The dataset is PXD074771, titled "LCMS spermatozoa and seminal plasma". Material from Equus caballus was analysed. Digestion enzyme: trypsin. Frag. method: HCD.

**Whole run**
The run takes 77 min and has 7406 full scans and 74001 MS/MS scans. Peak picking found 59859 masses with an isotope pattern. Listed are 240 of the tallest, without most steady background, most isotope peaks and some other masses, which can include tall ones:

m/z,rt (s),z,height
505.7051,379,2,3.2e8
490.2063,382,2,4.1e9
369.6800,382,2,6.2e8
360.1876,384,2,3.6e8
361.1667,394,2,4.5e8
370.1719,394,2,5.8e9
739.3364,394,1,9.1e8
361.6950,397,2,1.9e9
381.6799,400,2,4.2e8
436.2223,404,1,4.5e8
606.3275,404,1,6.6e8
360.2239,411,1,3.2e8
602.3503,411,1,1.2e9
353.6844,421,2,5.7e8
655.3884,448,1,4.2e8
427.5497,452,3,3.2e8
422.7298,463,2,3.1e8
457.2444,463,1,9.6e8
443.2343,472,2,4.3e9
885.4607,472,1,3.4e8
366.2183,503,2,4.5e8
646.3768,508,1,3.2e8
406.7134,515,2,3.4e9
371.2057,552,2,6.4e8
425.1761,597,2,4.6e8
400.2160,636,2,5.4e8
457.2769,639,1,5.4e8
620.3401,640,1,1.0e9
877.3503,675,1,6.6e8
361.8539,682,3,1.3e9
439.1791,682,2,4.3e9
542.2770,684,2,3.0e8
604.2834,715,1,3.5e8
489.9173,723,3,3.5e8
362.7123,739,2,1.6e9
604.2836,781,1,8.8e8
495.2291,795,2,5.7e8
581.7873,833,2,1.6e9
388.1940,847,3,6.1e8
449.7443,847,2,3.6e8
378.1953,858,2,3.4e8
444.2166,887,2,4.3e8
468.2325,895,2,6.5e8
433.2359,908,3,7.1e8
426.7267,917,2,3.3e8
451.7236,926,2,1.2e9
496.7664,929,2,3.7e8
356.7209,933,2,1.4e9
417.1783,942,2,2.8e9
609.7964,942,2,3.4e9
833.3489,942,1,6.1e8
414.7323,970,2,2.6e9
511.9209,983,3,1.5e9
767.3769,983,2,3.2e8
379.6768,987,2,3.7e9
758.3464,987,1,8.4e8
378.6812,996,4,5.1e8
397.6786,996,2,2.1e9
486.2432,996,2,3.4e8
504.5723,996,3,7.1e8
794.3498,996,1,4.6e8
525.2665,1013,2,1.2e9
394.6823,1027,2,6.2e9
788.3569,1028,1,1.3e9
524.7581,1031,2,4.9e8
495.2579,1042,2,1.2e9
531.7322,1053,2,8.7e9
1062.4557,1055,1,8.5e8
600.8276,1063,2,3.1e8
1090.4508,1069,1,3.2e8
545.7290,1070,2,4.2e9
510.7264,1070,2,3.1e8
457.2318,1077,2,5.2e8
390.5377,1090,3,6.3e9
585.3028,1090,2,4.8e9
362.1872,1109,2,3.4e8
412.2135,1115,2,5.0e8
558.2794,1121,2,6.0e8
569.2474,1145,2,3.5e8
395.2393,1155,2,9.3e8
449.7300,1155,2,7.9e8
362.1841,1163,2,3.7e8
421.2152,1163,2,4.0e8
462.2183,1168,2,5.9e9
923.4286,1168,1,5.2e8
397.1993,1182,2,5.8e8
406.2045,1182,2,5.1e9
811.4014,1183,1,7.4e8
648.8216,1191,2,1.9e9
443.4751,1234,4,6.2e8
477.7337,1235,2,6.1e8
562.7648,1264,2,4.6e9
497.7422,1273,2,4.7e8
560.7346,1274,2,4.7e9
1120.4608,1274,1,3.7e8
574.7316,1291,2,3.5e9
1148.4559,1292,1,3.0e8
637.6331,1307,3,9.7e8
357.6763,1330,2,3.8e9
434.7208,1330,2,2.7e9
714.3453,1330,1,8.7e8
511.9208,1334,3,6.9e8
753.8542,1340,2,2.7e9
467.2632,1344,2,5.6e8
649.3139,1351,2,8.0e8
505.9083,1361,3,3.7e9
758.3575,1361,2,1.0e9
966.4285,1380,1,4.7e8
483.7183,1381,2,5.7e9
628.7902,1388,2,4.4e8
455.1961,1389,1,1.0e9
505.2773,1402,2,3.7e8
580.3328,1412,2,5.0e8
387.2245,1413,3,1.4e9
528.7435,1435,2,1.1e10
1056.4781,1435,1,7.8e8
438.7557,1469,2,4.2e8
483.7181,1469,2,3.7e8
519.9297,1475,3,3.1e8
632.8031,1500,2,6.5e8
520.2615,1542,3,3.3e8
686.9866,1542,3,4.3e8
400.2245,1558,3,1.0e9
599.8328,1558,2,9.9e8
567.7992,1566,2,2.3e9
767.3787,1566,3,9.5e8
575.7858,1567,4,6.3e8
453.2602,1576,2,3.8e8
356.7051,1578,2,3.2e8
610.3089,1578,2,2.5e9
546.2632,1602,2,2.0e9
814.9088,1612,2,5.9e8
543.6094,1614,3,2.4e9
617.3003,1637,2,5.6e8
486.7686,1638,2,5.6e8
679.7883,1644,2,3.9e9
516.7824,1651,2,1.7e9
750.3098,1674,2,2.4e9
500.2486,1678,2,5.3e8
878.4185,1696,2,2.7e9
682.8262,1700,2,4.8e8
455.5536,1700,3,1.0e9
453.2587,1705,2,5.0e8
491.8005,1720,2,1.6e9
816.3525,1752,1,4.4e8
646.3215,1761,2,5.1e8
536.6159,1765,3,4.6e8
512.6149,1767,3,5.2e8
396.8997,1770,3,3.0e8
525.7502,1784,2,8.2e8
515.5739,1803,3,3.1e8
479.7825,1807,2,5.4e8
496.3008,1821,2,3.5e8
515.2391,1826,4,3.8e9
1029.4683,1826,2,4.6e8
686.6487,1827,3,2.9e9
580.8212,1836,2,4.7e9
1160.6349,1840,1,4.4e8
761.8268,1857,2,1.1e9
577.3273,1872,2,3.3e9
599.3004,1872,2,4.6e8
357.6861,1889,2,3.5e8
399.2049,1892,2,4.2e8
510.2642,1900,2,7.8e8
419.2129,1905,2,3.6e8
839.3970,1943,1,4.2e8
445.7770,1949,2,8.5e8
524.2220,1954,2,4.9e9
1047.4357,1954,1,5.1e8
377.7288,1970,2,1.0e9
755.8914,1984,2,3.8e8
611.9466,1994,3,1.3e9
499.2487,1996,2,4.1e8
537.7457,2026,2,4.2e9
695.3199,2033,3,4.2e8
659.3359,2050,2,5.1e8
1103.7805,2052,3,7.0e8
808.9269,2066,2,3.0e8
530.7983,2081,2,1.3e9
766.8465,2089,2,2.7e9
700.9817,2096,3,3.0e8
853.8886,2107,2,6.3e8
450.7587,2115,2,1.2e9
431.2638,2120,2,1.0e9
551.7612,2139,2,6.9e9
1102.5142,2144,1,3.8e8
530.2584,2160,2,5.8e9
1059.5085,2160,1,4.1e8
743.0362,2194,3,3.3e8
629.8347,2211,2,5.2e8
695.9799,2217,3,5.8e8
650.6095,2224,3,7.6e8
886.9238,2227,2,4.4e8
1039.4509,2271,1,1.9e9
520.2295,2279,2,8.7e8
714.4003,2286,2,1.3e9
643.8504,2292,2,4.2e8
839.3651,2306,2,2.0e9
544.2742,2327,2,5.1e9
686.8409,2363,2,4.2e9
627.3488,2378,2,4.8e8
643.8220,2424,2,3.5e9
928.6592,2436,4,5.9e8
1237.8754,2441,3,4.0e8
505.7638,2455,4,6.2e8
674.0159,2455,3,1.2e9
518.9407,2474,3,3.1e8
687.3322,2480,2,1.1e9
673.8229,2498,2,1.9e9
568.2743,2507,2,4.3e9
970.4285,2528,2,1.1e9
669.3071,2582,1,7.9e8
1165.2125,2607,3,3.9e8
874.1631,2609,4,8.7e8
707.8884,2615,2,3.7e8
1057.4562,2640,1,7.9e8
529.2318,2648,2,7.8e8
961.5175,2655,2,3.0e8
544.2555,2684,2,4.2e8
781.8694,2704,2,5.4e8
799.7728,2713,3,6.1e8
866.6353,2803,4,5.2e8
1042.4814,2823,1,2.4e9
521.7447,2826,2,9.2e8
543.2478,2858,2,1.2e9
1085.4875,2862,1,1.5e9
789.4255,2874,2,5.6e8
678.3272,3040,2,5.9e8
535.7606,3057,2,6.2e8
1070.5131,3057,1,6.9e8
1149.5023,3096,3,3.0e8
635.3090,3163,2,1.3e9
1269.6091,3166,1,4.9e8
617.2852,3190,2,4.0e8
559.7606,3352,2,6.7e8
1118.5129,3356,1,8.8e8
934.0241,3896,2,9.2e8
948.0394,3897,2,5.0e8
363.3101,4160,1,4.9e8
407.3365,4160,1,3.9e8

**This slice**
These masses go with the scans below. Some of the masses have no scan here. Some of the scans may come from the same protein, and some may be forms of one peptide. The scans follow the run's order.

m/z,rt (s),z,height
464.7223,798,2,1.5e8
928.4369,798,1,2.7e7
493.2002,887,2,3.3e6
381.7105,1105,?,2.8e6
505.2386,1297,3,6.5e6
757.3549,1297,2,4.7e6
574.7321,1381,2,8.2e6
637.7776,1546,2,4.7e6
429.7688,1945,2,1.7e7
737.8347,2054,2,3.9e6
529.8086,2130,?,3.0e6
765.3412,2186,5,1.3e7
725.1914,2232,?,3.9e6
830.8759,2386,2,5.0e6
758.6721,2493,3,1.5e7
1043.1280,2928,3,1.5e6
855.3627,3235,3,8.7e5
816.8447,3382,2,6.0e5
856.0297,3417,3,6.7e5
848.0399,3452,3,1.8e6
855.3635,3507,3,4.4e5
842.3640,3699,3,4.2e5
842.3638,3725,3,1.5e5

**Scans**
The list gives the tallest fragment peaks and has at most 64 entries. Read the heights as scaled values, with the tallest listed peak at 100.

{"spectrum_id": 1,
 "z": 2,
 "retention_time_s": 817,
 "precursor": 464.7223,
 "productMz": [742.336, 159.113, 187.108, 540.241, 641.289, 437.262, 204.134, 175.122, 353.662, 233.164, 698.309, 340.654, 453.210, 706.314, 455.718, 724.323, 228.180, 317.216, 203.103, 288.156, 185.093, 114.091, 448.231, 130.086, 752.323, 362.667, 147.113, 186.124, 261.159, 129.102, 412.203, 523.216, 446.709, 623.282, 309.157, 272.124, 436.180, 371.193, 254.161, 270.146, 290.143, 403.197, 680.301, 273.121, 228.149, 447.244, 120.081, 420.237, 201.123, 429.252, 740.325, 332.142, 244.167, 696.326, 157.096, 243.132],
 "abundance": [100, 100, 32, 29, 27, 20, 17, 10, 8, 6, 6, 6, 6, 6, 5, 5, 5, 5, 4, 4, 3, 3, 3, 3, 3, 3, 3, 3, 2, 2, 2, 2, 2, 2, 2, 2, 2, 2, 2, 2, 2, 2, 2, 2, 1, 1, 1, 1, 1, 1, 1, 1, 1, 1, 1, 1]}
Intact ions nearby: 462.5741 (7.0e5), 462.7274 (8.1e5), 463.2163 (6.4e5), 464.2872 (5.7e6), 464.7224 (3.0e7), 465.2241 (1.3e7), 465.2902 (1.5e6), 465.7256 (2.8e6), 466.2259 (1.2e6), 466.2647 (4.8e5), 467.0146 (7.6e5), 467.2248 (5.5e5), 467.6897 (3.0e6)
Candidate peptides:
- SVTTSYDR: 99%
Assigned peaks:
m/z 159.113: a2
m/z 185.093: internal TT-H2O
m/z 187.108: b2
m/z 201.123: internal VT
m/z 203.103: internal TT
m/z 270.146: b3-H2O
m/z 273.121: y2-NH3
m/z 288.156: b3
m/z 290.143: y2
m/z 362.667: y6-H2O++
m/z 371.193: b4-H2O
m/z 412.203: y7-H2O++
m/z 436.180: y3-NH3
m/z 453.210: y3
m/z 455.718: precursor-H2O++
m/z 523.216: y4-NH3
m/z 540.241: y4
m/z 623.282: y5-H2O
m/z 641.289: y5
m/z 724.323: y6-H2O
m/z 742.336: y6

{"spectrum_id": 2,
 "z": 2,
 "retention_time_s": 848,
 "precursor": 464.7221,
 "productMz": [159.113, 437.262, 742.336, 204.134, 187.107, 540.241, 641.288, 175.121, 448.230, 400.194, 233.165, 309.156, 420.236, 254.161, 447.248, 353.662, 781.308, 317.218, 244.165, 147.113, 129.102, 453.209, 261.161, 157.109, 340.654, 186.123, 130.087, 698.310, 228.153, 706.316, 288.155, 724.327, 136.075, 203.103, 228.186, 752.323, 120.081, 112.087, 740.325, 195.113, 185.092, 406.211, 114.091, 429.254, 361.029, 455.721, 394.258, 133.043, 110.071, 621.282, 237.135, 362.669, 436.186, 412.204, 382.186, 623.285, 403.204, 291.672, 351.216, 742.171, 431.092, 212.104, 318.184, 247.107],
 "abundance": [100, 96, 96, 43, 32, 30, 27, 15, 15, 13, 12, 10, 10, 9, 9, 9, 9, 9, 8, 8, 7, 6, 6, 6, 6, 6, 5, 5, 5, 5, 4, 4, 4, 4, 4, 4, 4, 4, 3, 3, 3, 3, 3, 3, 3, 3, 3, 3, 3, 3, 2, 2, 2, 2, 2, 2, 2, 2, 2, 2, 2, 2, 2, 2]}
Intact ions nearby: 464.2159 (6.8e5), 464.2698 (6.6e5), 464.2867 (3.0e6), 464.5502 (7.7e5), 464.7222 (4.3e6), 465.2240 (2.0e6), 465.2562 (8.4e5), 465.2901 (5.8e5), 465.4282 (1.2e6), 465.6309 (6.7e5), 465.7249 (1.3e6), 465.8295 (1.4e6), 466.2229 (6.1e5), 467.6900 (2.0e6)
Same precursor as scan 1. Shared peaks include scan 1's b2, b3, y3, y4, y5 and y6.
Candidate peptides:
- SVTTSYDR: 99%
Assigned peaks:
m/z 112.087: immonium R-NH3
m/z 136.075: immonium Y
m/z 157.109: y1-H2O
m/z 159.113: a2
m/z 175.121: y1
m/z 185.092: internal TT-H2O
m/z 187.107: b2
m/z 203.103: internal TT
m/z 288.155: b3
m/z 362.669: y6-H2O++
m/z 412.204: y7-H2O++
m/z 436.186: y3-NH3
m/z 453.209: y3
m/z 455.721: precursor-H2O++
m/z 540.241: y4
m/z 621.282: b6-H2O
m/z 641.288: y5
m/z 724.327: y6-H2O
m/z 742.336: y6

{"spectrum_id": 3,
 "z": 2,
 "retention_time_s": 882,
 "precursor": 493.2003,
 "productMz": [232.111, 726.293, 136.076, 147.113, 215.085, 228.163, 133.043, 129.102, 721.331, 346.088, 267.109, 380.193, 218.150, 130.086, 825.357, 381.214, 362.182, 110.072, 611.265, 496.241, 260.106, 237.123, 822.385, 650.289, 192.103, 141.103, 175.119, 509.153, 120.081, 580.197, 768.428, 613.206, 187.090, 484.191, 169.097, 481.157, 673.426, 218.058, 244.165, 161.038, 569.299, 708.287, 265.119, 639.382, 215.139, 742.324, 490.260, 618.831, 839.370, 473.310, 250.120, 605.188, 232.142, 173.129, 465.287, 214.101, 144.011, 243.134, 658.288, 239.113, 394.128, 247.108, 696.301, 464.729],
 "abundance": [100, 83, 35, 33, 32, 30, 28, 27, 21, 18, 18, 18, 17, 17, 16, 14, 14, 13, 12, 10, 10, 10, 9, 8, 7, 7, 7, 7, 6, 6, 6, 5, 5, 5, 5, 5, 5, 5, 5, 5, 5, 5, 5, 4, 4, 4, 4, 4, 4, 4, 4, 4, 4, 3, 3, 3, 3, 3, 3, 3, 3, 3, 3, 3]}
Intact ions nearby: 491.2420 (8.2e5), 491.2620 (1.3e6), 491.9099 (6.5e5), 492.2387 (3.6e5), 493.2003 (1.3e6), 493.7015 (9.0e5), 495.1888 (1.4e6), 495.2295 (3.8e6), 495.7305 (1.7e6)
Candidate peptides:
- C[+57.0215]VDDDYAK: 99%
Assigned peaks:
m/z 129.102: y1-H2O
m/z 130.086: y1-NH3
m/z 133.043: a1
m/z 136.076: immonium Y
m/z 147.113: y1
m/z 218.150: y2
m/z 232.111: a2
m/z 260.106: b2
m/z 346.088: internal DDD
m/z 381.214: y3
m/z 394.128: internal DDY
m/z 484.191: precursor-H2O++
m/z 496.241: y4
m/z 509.153: internal DDDY
m/z 605.188: b5
m/z 611.265: y5
m/z 708.287: y6-H2O
m/z 726.293: y6
m/z 825.357: y7

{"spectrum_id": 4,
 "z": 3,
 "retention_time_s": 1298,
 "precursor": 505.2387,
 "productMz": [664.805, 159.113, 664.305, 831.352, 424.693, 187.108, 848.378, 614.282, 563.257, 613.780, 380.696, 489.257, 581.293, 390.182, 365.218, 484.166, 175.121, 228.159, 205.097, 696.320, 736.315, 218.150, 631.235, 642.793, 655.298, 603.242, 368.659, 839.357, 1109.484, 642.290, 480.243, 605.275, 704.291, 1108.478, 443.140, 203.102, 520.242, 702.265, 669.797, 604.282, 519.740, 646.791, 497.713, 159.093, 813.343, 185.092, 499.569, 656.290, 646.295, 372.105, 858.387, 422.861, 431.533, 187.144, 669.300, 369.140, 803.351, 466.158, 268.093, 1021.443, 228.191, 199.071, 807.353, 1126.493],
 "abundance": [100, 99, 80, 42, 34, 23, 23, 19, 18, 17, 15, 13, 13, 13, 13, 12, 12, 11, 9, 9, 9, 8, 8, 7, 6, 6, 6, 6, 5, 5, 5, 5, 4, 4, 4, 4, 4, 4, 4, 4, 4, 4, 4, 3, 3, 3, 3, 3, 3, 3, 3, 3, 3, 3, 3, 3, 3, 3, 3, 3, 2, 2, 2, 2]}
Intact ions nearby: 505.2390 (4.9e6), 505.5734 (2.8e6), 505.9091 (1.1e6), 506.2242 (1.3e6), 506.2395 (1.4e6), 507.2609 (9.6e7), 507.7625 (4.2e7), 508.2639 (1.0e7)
Candidate peptides:
- SVTTSYDRDGAWR: 99%
Assigned peaks:
m/z 159.093: immonium W
m/z 159.113: a2
m/z 175.121: y1
m/z 185.092: internal TT-H2O
m/z 187.108: b2
m/z 203.102: internal TT
m/z 380.696: y6++
m/z 489.257: y4
m/z 519.740: y8++
m/z 520.242: y8++ iso1
m/z 563.257: y9++
m/z 604.282: y5
m/z 613.780: y10++
m/z 614.282: y10++ iso1
m/z 655.298: y11-H2O++
m/z 664.305: y11++
m/z 664.805: y11++ iso1
m/z 736.315: b7-H2O
m/z 858.387: y7-NH3
m/z 1021.443: y8-NH3
m/z 1108.478: y9-NH3
m/z 1109.484: y9-NH3 iso1

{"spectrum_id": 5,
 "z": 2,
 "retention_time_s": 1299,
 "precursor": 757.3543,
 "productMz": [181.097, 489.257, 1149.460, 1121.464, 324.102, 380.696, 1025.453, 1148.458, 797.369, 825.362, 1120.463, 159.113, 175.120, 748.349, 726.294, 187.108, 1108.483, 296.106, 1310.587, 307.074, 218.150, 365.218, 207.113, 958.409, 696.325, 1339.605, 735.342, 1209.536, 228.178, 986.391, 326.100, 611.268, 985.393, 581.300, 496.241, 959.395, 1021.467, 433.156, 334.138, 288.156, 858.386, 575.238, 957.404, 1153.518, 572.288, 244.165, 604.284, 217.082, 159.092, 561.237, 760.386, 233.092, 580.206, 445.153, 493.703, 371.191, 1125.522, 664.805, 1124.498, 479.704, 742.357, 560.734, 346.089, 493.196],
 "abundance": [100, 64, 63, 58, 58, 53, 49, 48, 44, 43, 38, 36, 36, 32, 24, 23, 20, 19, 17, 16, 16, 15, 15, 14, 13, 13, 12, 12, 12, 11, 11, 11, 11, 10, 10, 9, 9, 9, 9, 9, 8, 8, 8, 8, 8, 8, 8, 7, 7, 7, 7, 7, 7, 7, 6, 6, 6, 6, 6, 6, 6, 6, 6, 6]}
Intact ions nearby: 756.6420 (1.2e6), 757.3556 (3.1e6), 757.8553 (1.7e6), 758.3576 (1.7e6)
The same neutral mass as scan 4, at another charge and at about the same time. Recurring here: scan 4's b2, y1, y4, y5 and y6++.
Candidate peptides:
- SVTTSYDRDGAWR: 99%
Assigned peaks:
m/z 159.092: immonium W
m/z 159.113: a2
m/z 175.120: y1
m/z 187.108: b2
m/z 288.156: b3
m/z 371.191: b4-H2O
m/z 380.696: y6++
m/z 489.257: y4
m/z 604.284: y5
m/z 748.349: precursor-H2O++
m/z 760.386: y6
m/z 858.386: y7-NH3
m/z 1025.453: b9
m/z 1108.483: y9-NH3
m/z 1125.522: y9
m/z 1153.518: b11
m/z 1209.536: y10-NH3
m/z 1310.587: y11-NH3
m/z 1339.605: b12

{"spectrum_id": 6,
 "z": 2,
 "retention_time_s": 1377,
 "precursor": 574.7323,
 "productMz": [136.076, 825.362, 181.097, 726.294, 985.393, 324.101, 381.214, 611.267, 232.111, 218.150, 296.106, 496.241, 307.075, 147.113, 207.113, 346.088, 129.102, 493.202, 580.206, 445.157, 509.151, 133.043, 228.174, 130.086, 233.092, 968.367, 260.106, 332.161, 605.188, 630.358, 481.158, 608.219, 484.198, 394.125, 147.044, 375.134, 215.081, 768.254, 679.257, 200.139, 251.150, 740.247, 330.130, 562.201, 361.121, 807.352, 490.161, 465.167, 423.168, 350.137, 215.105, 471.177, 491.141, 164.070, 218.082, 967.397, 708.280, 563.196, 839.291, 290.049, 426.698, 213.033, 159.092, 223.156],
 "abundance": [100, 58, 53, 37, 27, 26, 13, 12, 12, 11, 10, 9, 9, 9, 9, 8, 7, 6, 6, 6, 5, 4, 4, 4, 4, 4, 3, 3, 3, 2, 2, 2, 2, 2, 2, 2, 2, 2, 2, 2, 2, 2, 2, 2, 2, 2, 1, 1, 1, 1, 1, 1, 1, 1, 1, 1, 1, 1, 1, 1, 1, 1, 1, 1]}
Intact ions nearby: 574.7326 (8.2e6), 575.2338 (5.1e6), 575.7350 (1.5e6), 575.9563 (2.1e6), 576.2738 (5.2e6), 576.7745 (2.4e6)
Against scan 3, this peptide measures about 163.06 Da heavier. Recurring here: that scan's y1, y2, y3, y4, y5, y6 and y7. Shifted by that mass: that scan's b2 to 423.168 (b3 here), b5 to 768.254 (b6 here).
Candidate peptides:
- YC[+57.0215]VDDDYAK: 99%
Assigned peaks:
m/z 129.102: y1-H2O
m/z 130.086: y1-NH3
m/z 133.043: immonium C(cam)
m/z 136.076: immonium Y
m/z 147.113: y1
m/z 200.139: y2-H2O
m/z 215.105: internal VD
m/z 218.150: y2
m/z 232.111: internal C[+57.0215]V-CO
m/z 260.106: internal C[+57.0215]V
m/z 296.106: a2
m/z 324.101: b2
m/z 330.130: internal VDD
m/z 346.088: internal DDD
m/z 350.137: internal DYA
m/z 375.134: internal C[+57.0215]VD
m/z 381.214: y3
m/z 394.125: internal DDY
m/z 423.168: b3
m/z 445.157: internal VDDD
m/z 484.198: y8-H2O++
m/z 490.161: internal C[+57.0215]VDD
m/z 493.202: y8++
m/z 496.241: y4
m/z 509.151: internal DDDY
m/z 611.267: y5
m/z 708.280: y6-H2O
m/z 726.294: y6
m/z 768.254: b6
m/z 807.352: y7-H2O
m/z 825.362: y7
m/z 968.367: y8-NH3
m/z 985.393: y8

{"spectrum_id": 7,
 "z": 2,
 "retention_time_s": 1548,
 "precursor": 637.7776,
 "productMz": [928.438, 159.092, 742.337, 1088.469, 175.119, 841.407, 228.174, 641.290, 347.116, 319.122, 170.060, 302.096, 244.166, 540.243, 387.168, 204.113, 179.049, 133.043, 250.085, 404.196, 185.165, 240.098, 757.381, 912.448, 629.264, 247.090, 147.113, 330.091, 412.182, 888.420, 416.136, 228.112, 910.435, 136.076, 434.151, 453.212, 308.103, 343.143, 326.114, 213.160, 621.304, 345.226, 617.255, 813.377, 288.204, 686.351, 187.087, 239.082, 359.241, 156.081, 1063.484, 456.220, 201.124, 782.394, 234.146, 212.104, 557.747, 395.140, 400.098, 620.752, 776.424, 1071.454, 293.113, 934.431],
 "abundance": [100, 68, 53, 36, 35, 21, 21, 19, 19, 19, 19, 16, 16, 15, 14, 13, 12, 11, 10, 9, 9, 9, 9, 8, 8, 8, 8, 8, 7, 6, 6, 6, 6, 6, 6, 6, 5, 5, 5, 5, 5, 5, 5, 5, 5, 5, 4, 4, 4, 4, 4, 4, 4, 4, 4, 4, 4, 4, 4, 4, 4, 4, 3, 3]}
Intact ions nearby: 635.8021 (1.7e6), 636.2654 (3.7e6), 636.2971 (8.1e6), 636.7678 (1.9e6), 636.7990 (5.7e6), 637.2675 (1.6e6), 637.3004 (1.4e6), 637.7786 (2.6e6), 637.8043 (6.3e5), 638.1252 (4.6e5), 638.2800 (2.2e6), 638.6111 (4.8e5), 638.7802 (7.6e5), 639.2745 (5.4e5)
Relative to scan 1, this peptide measures about 346.11 Da heavier. Recurring here: scan 1's y3, y4, y5 and y6.
Candidate peptides:
- WC[+57.0215]SVTTSYDR: 99%
Assigned peaks:
m/z 133.043: immonium C(cam)
m/z 136.076: immonium Y
m/z 159.092: immonium W
m/z 175.119: y1
m/z 201.124: internal VT
m/z 319.122: a2
m/z 347.116: b2
m/z 416.136: b3-H2O
m/z 434.151: b3
m/z 453.212: y3
m/z 540.243: y4
m/z 629.264: precursor-NH3++
m/z 641.290: y5
m/z 742.337: y6
m/z 841.407: y7
m/z 910.435: y8-H2O
m/z 928.438: y8
m/z 1088.469: y9

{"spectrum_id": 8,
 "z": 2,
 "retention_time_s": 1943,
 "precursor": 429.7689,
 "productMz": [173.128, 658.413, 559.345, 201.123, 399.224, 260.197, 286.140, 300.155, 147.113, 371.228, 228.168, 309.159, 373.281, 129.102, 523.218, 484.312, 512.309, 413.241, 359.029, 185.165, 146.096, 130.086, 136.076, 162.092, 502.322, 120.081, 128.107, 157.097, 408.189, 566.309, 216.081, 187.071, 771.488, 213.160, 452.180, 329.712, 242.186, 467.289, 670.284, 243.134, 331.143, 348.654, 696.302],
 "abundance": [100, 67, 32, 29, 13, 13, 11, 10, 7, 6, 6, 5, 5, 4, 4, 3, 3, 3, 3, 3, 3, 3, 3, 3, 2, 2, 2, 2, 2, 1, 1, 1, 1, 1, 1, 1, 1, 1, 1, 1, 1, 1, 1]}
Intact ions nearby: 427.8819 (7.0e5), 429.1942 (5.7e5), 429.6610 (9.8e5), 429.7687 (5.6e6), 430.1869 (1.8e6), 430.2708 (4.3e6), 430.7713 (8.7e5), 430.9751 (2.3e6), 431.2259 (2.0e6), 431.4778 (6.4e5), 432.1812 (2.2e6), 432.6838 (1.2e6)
Candidate peptides:
- SLVGEIIK: 99%
Assigned peaks:
m/z 129.102: y1-H2O
m/z 130.086: y1-NH3
m/z 147.113: y1
m/z 157.097: internal VG
m/z 173.128: a2
m/z 185.165: internal LV-CO
m/z 187.071: internal GE
m/z 201.123: b2
m/z 213.160: internal LV
m/z 242.186: y2-H2O
m/z 243.134: internal EI
m/z 260.197: y2
m/z 286.140: internal VGE
m/z 300.155: internal GEI
m/z 329.712: y6++
m/z 373.281: y3
m/z 399.224: internal LVGE
m/z 413.241: internal GEII
m/z 484.312: y4-H2O
m/z 502.322: y4
m/z 559.345: y5
m/z 658.413: y6

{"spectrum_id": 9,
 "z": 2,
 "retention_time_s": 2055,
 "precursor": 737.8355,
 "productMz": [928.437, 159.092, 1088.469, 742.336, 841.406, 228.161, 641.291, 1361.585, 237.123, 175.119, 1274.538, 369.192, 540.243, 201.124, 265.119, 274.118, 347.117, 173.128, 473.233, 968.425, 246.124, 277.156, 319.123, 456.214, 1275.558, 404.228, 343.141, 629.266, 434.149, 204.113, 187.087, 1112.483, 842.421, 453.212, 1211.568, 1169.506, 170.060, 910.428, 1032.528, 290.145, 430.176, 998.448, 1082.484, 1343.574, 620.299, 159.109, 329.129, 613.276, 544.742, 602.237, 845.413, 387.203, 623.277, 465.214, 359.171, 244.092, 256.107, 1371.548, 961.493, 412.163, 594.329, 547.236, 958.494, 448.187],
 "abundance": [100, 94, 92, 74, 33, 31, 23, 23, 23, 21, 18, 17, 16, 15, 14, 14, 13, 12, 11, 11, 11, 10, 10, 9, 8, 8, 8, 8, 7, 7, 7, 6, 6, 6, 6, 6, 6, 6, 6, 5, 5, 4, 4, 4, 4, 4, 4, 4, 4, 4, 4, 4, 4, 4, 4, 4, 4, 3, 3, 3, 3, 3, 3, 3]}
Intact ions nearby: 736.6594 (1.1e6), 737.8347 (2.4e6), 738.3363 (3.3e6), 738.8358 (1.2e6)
Against scan 7, the neutral mass is about 200.12 Da heavier. Recurring here: that scan's y1, y3, y4, y5, y6, y7, y8 and y9. Shifted by that mass: scan 7's b2 to 547.236 (b4 here).
Candidate peptides:
- ISWC[+57.0215]SVTTSYDR: 99%
Assigned peaks:
m/z 159.092: immonium W
m/z 173.128: a2
m/z 175.119: y1
m/z 201.124: b2
m/z 246.124: internal SW-CO
m/z 256.107: internal SW-H2O
m/z 274.118: internal SW
m/z 290.145: y2
m/z 319.123: internal WC[+57.0215]-CO
m/z 347.117: internal WC[+57.0215]
m/z 369.192: b3-H2O
m/z 387.203: b3
m/z 434.149: internal SWC[+57.0215]
m/z 448.187: internal C[+57.0215]SVT
m/z 453.212: y3
m/z 456.214: y8-NH3++
m/z 540.243: y4
m/z 544.742: y9++
m/z 547.236: b4
m/z 623.277: y5-H2O
m/z 629.266: y10-NH3++
m/z 641.291: y5
m/z 742.336: y6
m/z 841.406: y7
m/z 910.428: y8-H2O
m/z 928.437: y8
m/z 1088.469: y9
m/z 1274.538: y10
m/z 1343.574: y11-H2O
m/z 1361.585: y11

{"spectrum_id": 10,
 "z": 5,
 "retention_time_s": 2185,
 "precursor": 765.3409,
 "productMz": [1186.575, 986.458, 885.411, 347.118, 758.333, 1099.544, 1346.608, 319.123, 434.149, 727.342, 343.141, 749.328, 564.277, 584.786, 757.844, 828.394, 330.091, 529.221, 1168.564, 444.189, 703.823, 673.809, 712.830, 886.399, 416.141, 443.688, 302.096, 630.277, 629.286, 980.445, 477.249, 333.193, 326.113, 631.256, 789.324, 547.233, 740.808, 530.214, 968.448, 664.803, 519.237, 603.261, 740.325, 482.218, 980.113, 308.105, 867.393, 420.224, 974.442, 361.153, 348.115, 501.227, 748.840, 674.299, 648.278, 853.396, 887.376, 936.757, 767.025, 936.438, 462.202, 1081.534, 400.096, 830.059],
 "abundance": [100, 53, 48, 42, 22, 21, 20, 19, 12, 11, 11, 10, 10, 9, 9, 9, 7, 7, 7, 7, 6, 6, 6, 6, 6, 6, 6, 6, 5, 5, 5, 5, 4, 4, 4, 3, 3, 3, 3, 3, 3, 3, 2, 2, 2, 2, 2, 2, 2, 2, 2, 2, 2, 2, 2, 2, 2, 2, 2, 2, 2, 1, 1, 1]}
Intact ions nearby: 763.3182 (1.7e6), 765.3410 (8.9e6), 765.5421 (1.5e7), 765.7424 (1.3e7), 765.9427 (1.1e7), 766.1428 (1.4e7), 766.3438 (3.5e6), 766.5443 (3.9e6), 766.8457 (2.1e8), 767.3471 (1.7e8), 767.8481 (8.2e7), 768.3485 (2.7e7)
Candidate peptides: no reliable match

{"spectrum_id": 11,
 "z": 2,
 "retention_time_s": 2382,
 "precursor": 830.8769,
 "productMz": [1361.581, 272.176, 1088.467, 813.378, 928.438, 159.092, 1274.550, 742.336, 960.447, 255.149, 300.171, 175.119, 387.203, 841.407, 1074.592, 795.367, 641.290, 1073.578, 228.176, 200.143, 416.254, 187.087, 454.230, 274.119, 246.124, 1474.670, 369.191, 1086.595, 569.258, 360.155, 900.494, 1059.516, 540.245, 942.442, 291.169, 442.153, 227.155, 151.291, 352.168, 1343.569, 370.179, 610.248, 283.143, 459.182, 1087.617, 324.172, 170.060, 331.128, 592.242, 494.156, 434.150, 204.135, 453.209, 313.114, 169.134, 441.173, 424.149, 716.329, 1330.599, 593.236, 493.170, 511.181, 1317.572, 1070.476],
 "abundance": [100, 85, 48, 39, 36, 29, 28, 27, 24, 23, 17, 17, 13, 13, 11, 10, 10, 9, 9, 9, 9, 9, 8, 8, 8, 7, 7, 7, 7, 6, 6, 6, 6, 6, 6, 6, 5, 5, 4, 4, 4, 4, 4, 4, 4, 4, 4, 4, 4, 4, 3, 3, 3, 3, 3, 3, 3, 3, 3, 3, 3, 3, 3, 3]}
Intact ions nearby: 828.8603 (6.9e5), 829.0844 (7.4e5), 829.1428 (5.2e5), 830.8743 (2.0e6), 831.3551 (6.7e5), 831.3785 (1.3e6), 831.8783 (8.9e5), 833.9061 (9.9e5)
Compared with scan 9, the neutral mass is about 186.08 Da heavier. Shared peaks include scan 9's y4, y5, y6, y7, y8, y9, y10 and y11. Moved by the same mass: that scan's b2 to 387.203 (b3 here).
Candidate peptides:
- WISWC[+57.0215]SVTTSYDR: 99%
Assigned peaks:
m/z 159.092: immonium W
m/z 175.119: y1
m/z 246.124: internal SW-CO
m/z 272.176: a2
m/z 274.119: internal SW
m/z 300.171: b2
m/z 369.191: b3-H2O
m/z 387.203: b3
m/z 434.150: internal SWC[+57.0215]
m/z 453.209: y3
m/z 540.245: y4
m/z 641.290: y5
m/z 742.336: y6
m/z 841.407: y7
m/z 928.438: y8
m/z 1088.467: y9
m/z 1274.550: y10
m/z 1343.569: y11-H2O
m/z 1361.581: y11
m/z 1474.670: y12

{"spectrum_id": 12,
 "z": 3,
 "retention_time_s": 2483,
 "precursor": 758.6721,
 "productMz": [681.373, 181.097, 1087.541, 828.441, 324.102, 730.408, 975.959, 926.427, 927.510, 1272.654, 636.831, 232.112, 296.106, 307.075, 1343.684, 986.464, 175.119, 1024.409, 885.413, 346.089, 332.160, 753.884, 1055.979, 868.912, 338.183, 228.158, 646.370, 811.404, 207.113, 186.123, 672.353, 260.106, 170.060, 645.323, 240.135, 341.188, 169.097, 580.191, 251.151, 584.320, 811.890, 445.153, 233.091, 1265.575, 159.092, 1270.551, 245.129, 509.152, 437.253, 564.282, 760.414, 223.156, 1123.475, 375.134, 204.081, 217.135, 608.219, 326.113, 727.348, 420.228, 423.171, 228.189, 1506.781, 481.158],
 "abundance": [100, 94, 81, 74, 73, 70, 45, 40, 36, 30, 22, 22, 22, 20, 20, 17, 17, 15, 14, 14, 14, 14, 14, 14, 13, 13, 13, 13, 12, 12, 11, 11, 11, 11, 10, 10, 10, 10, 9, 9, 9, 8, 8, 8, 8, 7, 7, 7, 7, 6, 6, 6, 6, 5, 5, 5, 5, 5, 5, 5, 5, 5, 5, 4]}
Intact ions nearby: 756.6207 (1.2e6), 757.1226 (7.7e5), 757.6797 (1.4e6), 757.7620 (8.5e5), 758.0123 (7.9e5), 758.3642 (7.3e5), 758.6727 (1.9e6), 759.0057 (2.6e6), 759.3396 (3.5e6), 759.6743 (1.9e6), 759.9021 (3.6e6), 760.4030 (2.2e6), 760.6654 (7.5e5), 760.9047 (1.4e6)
Compared with scan 6, this peptide measures about 1125.54 Da heavier. The peaks in common include scan 6's b2 and b3. Moved by the same mass, divided by the ion's charge: scan 6's y1 to 1272.654 (y9 here), y2 to 1343.684 (y10 here), y8++ to 1055.979 (y16++ here).
Candidate peptides:
- YC[+57.0215]VDDDYAK[+57.0215]C[+57.0215]VFPFVYR: 90%
Assigned peaks:
m/z 175.119: y1
m/z 217.135: internal FP-CO
m/z 232.112: internal C[+57.0215]V-CO
m/z 245.129: internal FP
m/z 260.106: internal C[+57.0215]V
m/z 296.106: a2
m/z 324.102: b2
m/z 338.183: y2
m/z 341.188: y5++
m/z 346.089: internal DDD
m/z 375.134: internal C[+57.0215]VD
m/z 420.228: y3-NH3
m/z 423.171: b3
m/z 437.253: y3
m/z 509.152: internal DDDY
m/z 584.320: y4
m/z 636.831: y9++
m/z 672.353: y10++
m/z 681.373: y5
m/z 753.884: y11++
m/z 811.404: y12++
m/z 828.441: y6
m/z 868.912: y13++
m/z 926.427: y14++
m/z 927.510: y7
m/z 975.959: y15++
m/z 1055.979: y16++
m/z 1087.541: y8
m/z 1272.654: y9
m/z 1343.684: y10

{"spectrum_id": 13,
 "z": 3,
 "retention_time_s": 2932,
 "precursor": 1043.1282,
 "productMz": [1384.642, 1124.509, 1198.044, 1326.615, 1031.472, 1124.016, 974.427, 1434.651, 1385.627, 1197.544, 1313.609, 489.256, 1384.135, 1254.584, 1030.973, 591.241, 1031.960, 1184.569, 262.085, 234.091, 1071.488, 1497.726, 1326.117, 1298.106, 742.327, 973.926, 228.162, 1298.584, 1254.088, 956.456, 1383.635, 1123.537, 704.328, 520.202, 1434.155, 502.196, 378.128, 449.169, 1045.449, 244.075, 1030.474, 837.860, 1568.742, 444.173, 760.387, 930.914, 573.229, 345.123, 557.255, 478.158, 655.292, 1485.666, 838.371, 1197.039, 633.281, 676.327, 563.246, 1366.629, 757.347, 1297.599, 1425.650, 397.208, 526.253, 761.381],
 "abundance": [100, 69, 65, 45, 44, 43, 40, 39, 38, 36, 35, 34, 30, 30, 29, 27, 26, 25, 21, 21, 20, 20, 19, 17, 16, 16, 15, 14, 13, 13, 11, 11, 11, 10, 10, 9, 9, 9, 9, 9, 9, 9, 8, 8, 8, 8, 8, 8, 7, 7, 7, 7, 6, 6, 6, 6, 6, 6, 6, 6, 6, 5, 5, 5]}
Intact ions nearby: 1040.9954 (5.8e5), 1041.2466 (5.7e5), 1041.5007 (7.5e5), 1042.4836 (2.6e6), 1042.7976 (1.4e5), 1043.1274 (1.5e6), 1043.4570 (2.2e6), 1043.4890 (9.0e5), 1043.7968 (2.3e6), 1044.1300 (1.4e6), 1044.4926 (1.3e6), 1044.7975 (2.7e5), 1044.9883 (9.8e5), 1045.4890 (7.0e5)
Candidate peptides:
- C[+57.0215]TTDGSLFWISWC[+57.0215]SVTTSYDRDGAWR: 90%
Assigned peaks:
m/z 234.091: a2
m/z 244.075: b2-H2O
m/z 262.085: b2
m/z 345.123: b3-H2O
m/z 478.158: b4
m/z 489.256: y4
m/z 655.292: y11-H2O++
m/z 757.347: y13++
m/z 760.387: y6
m/z 973.926: y16++
m/z 1030.474: y17++
m/z 1197.039: y19++

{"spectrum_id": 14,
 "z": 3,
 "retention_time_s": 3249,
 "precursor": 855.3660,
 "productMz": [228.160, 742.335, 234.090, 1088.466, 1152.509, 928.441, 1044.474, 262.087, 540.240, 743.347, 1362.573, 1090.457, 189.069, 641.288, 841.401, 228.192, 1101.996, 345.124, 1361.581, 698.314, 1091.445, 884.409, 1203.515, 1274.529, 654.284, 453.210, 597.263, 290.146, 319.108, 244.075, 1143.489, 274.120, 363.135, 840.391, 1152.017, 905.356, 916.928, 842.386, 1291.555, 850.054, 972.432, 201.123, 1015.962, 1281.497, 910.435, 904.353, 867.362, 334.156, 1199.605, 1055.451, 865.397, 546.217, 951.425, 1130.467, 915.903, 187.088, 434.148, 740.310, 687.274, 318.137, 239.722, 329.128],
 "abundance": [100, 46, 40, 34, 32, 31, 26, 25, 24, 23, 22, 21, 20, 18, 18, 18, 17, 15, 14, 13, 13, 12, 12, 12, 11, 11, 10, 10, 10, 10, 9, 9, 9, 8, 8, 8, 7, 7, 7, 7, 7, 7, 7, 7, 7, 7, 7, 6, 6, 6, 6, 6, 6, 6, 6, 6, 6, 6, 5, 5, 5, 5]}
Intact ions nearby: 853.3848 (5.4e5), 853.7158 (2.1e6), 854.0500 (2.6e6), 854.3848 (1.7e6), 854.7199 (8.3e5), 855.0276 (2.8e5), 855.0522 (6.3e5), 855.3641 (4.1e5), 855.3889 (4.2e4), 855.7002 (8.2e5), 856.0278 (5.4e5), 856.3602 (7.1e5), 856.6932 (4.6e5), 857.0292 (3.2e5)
Compared with scan 11, the neutral mass is about 903.34 Da heavier. Shared peaks include that scan's y4, y5, y6, y7, y8, y9, y10 and y11. Shifted by that mass: that scan's b2 to 1203.515 (b10 here).
Candidate peptides:
- C[+57.0215]TTDGSLFWISWC[+57.0215]SVTTSYDR + a sodium ion in place of a proton (+21.982 Da) (site open): 90%
Assigned peaks:
m/z 201.123: internal SL
m/z 234.090: a2
m/z 244.075: b2-H2O
m/z 262.087: b2
m/z 274.120: internal SW
m/z 290.146: y2
m/z 334.156: internal FW
m/z 345.124: b3-H2O
m/z 363.135: b3
m/z 434.148: internal SWC[+57.0215]
m/z 453.210: y3
m/z 540.240: y4
m/z 641.288: y5
m/z 742.335: y6
m/z 841.401: y7
m/z 904.353: b8
m/z 905.356: b8 iso1
m/z 910.435: y8-H2O
m/z 928.441: y8
m/z 1088.466: y9
m/z 1143.489: y19-NH3++
m/z 1152.017: y19++
m/z 1203.515: b10
m/z 1274.529: y10
m/z 1361.581: y11
m/z 1362.573: y11 iso1

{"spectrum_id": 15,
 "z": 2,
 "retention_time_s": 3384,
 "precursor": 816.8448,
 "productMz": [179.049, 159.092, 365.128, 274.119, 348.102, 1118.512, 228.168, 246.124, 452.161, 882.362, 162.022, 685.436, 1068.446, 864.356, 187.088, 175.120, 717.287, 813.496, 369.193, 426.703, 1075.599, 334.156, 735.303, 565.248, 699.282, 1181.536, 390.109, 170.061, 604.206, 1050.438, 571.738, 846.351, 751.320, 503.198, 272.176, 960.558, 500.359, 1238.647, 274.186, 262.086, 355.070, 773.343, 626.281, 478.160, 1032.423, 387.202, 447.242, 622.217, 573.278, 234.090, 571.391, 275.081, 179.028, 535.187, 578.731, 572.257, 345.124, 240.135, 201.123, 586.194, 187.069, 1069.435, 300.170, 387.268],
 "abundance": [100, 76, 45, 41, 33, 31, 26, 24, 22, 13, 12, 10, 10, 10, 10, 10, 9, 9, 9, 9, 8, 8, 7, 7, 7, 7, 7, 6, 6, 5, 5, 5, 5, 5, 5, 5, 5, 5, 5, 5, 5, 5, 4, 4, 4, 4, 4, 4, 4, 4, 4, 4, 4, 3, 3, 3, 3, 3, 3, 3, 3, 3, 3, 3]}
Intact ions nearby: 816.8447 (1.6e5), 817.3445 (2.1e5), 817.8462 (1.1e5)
Candidate peptides:
- C[+57.0215]TTDGSLFWISWC[+57.0215]: 99%
Assigned peaks:
m/z 159.092: immonium W
m/z 179.049: y1
m/z 201.123: internal SL
m/z 234.090: a2
m/z 246.124: internal SW-CO
m/z 262.086: b2
m/z 272.176: internal WI-CO
m/z 274.119: internal SW
m/z 300.170: internal WI
m/z 334.156: internal FW
m/z 345.124: b3-H2O
m/z 365.128: y2
m/z 369.193: internal WIS-H2O
m/z 387.202: internal WIS
m/z 447.242: internal LFW
m/z 452.161: y3
m/z 478.160: b4
m/z 535.187: b5
m/z 565.248: y4
m/z 604.206: b6-H2O
m/z 622.217: b6
m/z 717.287: b7-H2O
m/z 735.303: b7
m/z 751.320: y5
m/z 864.356: b8-H2O
m/z 882.362: b8
m/z 1050.438: b9-H2O
m/z 1068.446: b9
m/z 1181.536: b10

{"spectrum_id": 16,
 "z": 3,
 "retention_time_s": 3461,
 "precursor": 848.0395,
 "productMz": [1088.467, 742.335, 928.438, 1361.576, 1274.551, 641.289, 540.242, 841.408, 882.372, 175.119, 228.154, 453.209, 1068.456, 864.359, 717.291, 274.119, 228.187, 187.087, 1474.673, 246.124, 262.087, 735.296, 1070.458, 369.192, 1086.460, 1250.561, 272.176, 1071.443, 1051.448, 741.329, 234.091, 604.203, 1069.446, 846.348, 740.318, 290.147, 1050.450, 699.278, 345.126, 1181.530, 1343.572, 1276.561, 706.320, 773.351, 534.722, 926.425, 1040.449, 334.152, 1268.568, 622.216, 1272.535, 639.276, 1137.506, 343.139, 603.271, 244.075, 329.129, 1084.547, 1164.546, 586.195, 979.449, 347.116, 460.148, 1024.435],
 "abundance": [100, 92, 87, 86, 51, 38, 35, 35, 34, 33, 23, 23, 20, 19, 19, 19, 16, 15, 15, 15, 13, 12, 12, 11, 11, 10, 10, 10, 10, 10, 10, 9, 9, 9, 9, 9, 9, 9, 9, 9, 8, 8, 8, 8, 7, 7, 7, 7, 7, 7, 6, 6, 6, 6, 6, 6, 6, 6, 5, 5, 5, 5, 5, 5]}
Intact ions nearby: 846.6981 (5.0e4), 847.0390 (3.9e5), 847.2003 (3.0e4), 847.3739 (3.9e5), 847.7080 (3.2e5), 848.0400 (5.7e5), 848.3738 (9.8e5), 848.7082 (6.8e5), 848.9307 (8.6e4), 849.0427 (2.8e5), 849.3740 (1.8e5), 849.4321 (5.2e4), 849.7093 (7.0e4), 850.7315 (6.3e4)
Against scan 14, this peptide measures about 21.98 Da lighter. The peaks in common include that scan's y4, y5, y6, y7, y8, y9, y10 and y11. Shifted by that mass: scan 14's b8 to 882.372, b10 to 1181.530.
Candidate peptides:
- C[+57.0215]TTDGSLFWISWC[+57.0215]SVTTSYDR: 99%
Assigned peaks:
m/z 175.119: y1
m/z 234.091: a2
m/z 244.075: b2-H2O
m/z 246.124: internal SW-CO
m/z 262.087: b2
m/z 274.119: internal SW
m/z 290.147: y2
m/z 345.126: b3-H2O
m/z 347.116: internal WC[+57.0215]
m/z 453.209: y3
m/z 460.148: b4-H2O
m/z 540.242: y4
m/z 604.203: b6-H2O
m/z 622.216: b6
m/z 641.289: y5
m/z 717.291: b7-H2O
m/z 735.296: b7
m/z 742.335: y6
m/z 841.408: y7
m/z 864.359: b8-H2O
m/z 882.372: b8
m/z 928.438: y8
m/z 1040.449: a9
m/z 1050.450: b9-H2O
m/z 1051.448: b9-H2O iso1
m/z 1068.456: b9
m/z 1070.458: y9-H2O
m/z 1071.443: y9-NH3
m/z 1088.467: y9
m/z 1181.530: b10
m/z 1250.561: b11-H2O
m/z 1268.568: b11
m/z 1274.551: y10
m/z 1343.572: y11-H2O
m/z 1361.576: y11
m/z 1474.673: y12

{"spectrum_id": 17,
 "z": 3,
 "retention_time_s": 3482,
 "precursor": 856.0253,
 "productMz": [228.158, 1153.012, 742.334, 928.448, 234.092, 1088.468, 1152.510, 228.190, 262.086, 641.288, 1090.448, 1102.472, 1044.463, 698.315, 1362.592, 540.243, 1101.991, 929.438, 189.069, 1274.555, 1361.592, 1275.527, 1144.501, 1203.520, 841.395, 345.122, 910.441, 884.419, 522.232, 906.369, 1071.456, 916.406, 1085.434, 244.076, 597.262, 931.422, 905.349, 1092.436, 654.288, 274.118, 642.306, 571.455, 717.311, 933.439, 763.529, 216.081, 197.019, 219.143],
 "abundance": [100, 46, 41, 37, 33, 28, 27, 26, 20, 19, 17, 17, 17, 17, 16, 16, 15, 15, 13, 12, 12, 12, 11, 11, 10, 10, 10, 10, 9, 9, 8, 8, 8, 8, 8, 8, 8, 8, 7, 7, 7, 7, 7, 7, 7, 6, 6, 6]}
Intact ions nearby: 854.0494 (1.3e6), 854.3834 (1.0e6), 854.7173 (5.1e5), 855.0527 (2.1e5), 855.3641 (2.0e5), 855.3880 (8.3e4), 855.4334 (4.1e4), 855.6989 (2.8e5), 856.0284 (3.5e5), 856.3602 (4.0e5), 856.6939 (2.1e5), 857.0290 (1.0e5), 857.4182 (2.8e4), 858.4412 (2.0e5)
Against scan 16, the neutral mass is about 23.96 Da heavier. Shared peaks include scan 16's y4, y5, y6, y7, y8, y9, y10 and y11.
Candidate peptides:
- C[+57.0215]TTDGSLFWISWC[+57.0215]SVTTSYDR plus an aluminium ion in place of three protons (+23.958 Da), site not determined: 90%
Assigned peaks:
m/z 234.092: a2
m/z 244.076: b2-H2O
m/z 262.086: b2
m/z 274.118: internal SW
m/z 345.122: b3-H2O
m/z 522.232: y4-H2O
m/z 540.243: y4
m/z 641.288: y5
m/z 742.334: y6
m/z 841.395: y7
m/z 910.441: y8-H2O
m/z 928.448: y8
m/z 1071.456: y9-NH3
m/z 1088.468: y9
m/z 1102.472: y18++
m/z 1144.501: y19-NH3++
m/z 1153.012: y19++
m/z 1203.520: y20++
m/z 1274.555: y10
m/z 1361.592: y11
m/z 1362.592: y11 iso1

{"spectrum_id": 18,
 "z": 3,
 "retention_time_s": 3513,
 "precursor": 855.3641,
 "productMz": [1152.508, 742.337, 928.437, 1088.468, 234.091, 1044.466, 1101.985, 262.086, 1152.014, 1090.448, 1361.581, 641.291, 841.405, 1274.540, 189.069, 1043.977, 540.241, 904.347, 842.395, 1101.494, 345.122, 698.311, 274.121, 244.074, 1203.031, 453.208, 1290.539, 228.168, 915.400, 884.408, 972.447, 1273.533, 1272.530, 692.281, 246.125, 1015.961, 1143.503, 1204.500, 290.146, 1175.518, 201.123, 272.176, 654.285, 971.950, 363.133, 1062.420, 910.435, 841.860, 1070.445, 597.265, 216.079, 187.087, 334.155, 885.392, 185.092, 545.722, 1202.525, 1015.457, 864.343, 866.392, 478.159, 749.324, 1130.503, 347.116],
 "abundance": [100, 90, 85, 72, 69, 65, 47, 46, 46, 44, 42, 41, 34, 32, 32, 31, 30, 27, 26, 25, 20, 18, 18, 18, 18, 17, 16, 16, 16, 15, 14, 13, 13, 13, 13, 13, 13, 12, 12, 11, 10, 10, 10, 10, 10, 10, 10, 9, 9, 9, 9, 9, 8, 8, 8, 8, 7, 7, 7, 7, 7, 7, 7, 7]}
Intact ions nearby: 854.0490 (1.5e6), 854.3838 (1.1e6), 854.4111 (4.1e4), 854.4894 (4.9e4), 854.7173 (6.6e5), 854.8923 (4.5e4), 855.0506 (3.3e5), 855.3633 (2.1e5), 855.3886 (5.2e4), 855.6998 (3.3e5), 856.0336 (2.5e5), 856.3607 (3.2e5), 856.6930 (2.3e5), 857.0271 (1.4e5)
Candidate peptides: no reliable match

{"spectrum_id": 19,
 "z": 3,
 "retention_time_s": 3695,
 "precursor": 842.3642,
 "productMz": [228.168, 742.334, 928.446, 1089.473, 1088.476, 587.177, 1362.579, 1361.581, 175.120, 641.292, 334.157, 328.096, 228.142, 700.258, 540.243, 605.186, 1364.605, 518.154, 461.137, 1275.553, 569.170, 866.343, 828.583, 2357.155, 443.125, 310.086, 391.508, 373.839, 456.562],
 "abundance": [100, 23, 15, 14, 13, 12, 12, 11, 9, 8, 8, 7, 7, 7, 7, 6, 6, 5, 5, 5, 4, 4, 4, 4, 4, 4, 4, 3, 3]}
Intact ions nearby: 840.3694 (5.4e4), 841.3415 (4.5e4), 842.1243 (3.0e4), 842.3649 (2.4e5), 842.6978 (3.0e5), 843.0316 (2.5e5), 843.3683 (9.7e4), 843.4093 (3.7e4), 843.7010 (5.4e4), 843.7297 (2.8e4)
Compared with scan 16, this peptide measures about 17.03 Da lighter. The peaks in common include scan 16's y1, y4, y5, y6, y8, y9 and y11. Moved by the same mass: that scan's b6 to 605.186.
Candidate peptides:
- C[+39.9949]TTDGSLFWISWC[+57.0215]SVTTSYDR: 70%
- other: 30%
Assigned peaks:
m/z 175.120: y1
m/z 328.096: b3-H2O
m/z 334.157: internal FW
m/z 443.125: b4-H2O
m/z 461.137: b4
m/z 518.154: b5
m/z 540.243: y4
m/z 587.177: b6-H2O
m/z 605.186: b6
m/z 641.292: y5
m/z 700.258: b7-H2O
m/z 742.334: y6
m/z 928.446: y8
m/z 1088.476: y9
m/z 1089.473: y9 iso1
m/z 1361.581: y11
m/z 1362.579: y11 iso1

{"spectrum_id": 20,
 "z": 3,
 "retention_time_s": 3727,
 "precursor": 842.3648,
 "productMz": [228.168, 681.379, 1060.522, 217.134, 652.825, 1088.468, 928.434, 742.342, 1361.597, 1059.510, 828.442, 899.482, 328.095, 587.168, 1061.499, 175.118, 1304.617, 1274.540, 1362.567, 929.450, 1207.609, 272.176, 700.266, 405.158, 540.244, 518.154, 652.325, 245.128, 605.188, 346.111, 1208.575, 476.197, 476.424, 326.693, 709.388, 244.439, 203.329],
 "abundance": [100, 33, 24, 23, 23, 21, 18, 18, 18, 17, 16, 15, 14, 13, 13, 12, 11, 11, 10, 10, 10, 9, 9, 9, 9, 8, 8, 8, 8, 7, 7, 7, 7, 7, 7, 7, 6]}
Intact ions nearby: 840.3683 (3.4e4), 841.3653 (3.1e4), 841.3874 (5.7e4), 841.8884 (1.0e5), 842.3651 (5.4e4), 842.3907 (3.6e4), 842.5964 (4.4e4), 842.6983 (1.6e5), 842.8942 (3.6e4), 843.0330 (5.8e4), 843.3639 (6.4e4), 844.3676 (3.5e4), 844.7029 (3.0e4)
Against scan 16, this peptide measures about 17.02 Da lighter. Shared peaks include that scan's y1, y4, y6, y8, y9, y10 and y11. Shifted by that mass: scan 16's b6 to 605.188.
Candidate peptides:
- C[+39.9949]TTDGSLFWISWC[+57.0215]SVTTSYDR: 70%
- other: 30%
Assigned peaks:
m/z 175.118: y1
m/z 328.095: b3-H2O
m/z 346.111: b3
m/z 518.154: b5
m/z 540.244: y4
m/z 587.168: b6-H2O
m/z 605.188: b6
m/z 700.266: b7-H2O
m/z 742.342: y6
m/z 928.434: y8
m/z 1088.468: y9
m/z 1274.540: y10
m/z 1361.597: y11

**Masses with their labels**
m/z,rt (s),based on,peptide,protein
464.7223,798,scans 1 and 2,SVTTSYDR,Fibronectin type-II domain-containing protein (A0A3Q2I719)
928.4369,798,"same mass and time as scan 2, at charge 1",SVTTSYDR,Fibronectin type-II domain-containing protein (A0A3Q2I719)
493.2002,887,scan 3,C[+57.0215]VDDDYAK,Fibronectin type-II domain-containing protein (A0A3Q2I719)
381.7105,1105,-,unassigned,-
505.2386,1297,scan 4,SVTTSYDRDGAWR,Fibronectin type-II domain-containing protein (A0A3Q2I719)
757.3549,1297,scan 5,SVTTSYDRDGAWR,Fibronectin type-II domain-containing protein (A0A3Q2I719)
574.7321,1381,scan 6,YC[+57.0215]VDDDYAK,Fibronectin type-II domain-containing protein (A0A3Q2I719)
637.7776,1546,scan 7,WC[+57.0215]SVTTSYDR,Fibronectin type-II domain-containing protein (A0A3Q2I719)
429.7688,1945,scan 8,SLVGEIIK,NME2
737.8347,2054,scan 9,ISWC[+57.0215]SVTTSYDR,Fibronectin type-II domain-containing protein (A0A3Q2I719)
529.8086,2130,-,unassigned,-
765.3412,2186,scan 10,unassigned,-
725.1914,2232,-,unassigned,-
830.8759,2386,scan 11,WISWC[+57.0215]SVTTSYDR,Fibronectin type-II domain-containing protein (A0A3Q2I719)
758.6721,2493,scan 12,YC[+57.0215]VDDDYAK[+57.0215]C[+57.0215]VFPFVYR,Fibronectin type-II domain-containing protein (A0A3Q2I719)
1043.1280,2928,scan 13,C[+57.0215]TTDGSLFWISWC[+57.0215]SVTTSYDRDGAWR,Fibronectin type-II domain-containing protein (A0A3Q2I719)
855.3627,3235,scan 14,"C[+57.0215]TTDGSLFWISWC[+57.0215]SVTTSYDR and a sodium ion in place of a proton (+21.982 Da), position not fixed by the fragments",Fibronectin type-II domain-containing protein (A0A3Q2I719)
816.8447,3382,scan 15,C[+57.0215]TTDGSLFWISWC[+57.0215],Fibronectin type-II domain-containing protein (A0A3Q2I719)
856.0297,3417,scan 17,C[+57.0215]TTDGSLFWISWC[+57.0215]SVTTSYDR with an aluminium ion in place of three protons (+23.958 Da); the site is not settled,Fibronectin type-II domain-containing protein (A0A3Q2I719)
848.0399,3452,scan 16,C[+57.0215]TTDGSLFWISWC[+57.0215]SVTTSYDR,Fibronectin type-II domain-containing protein (A0A3Q2I719)
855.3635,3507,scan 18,unassigned,-
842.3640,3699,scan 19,C[+39.9949]TTDGSLFWISWC[+57.0215]SVTTSYDR (uncertain),"Fibronectin type-II domain-containing protein (A0A3Q2I719), if the peptide is right"
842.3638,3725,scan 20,C[+39.9949]TTDGSLFWISWC[+57.0215]SVTTSYDR (uncertain),"Fibronectin type-II domain-containing protein (A0A3Q2I719), if the peptide is right"

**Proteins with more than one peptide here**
- Scans 1, 2, 3, 4, 5, 6, 7, 9, 11, 12, 13, 14, 15, 16 and 17: 11 peptides of Fibronectin type-II domain-containing protein (A0A3Q2I719). These scans cover residues 89-105 and 112-137 of its 139 residues. Scans 19 and 20 may belong here too.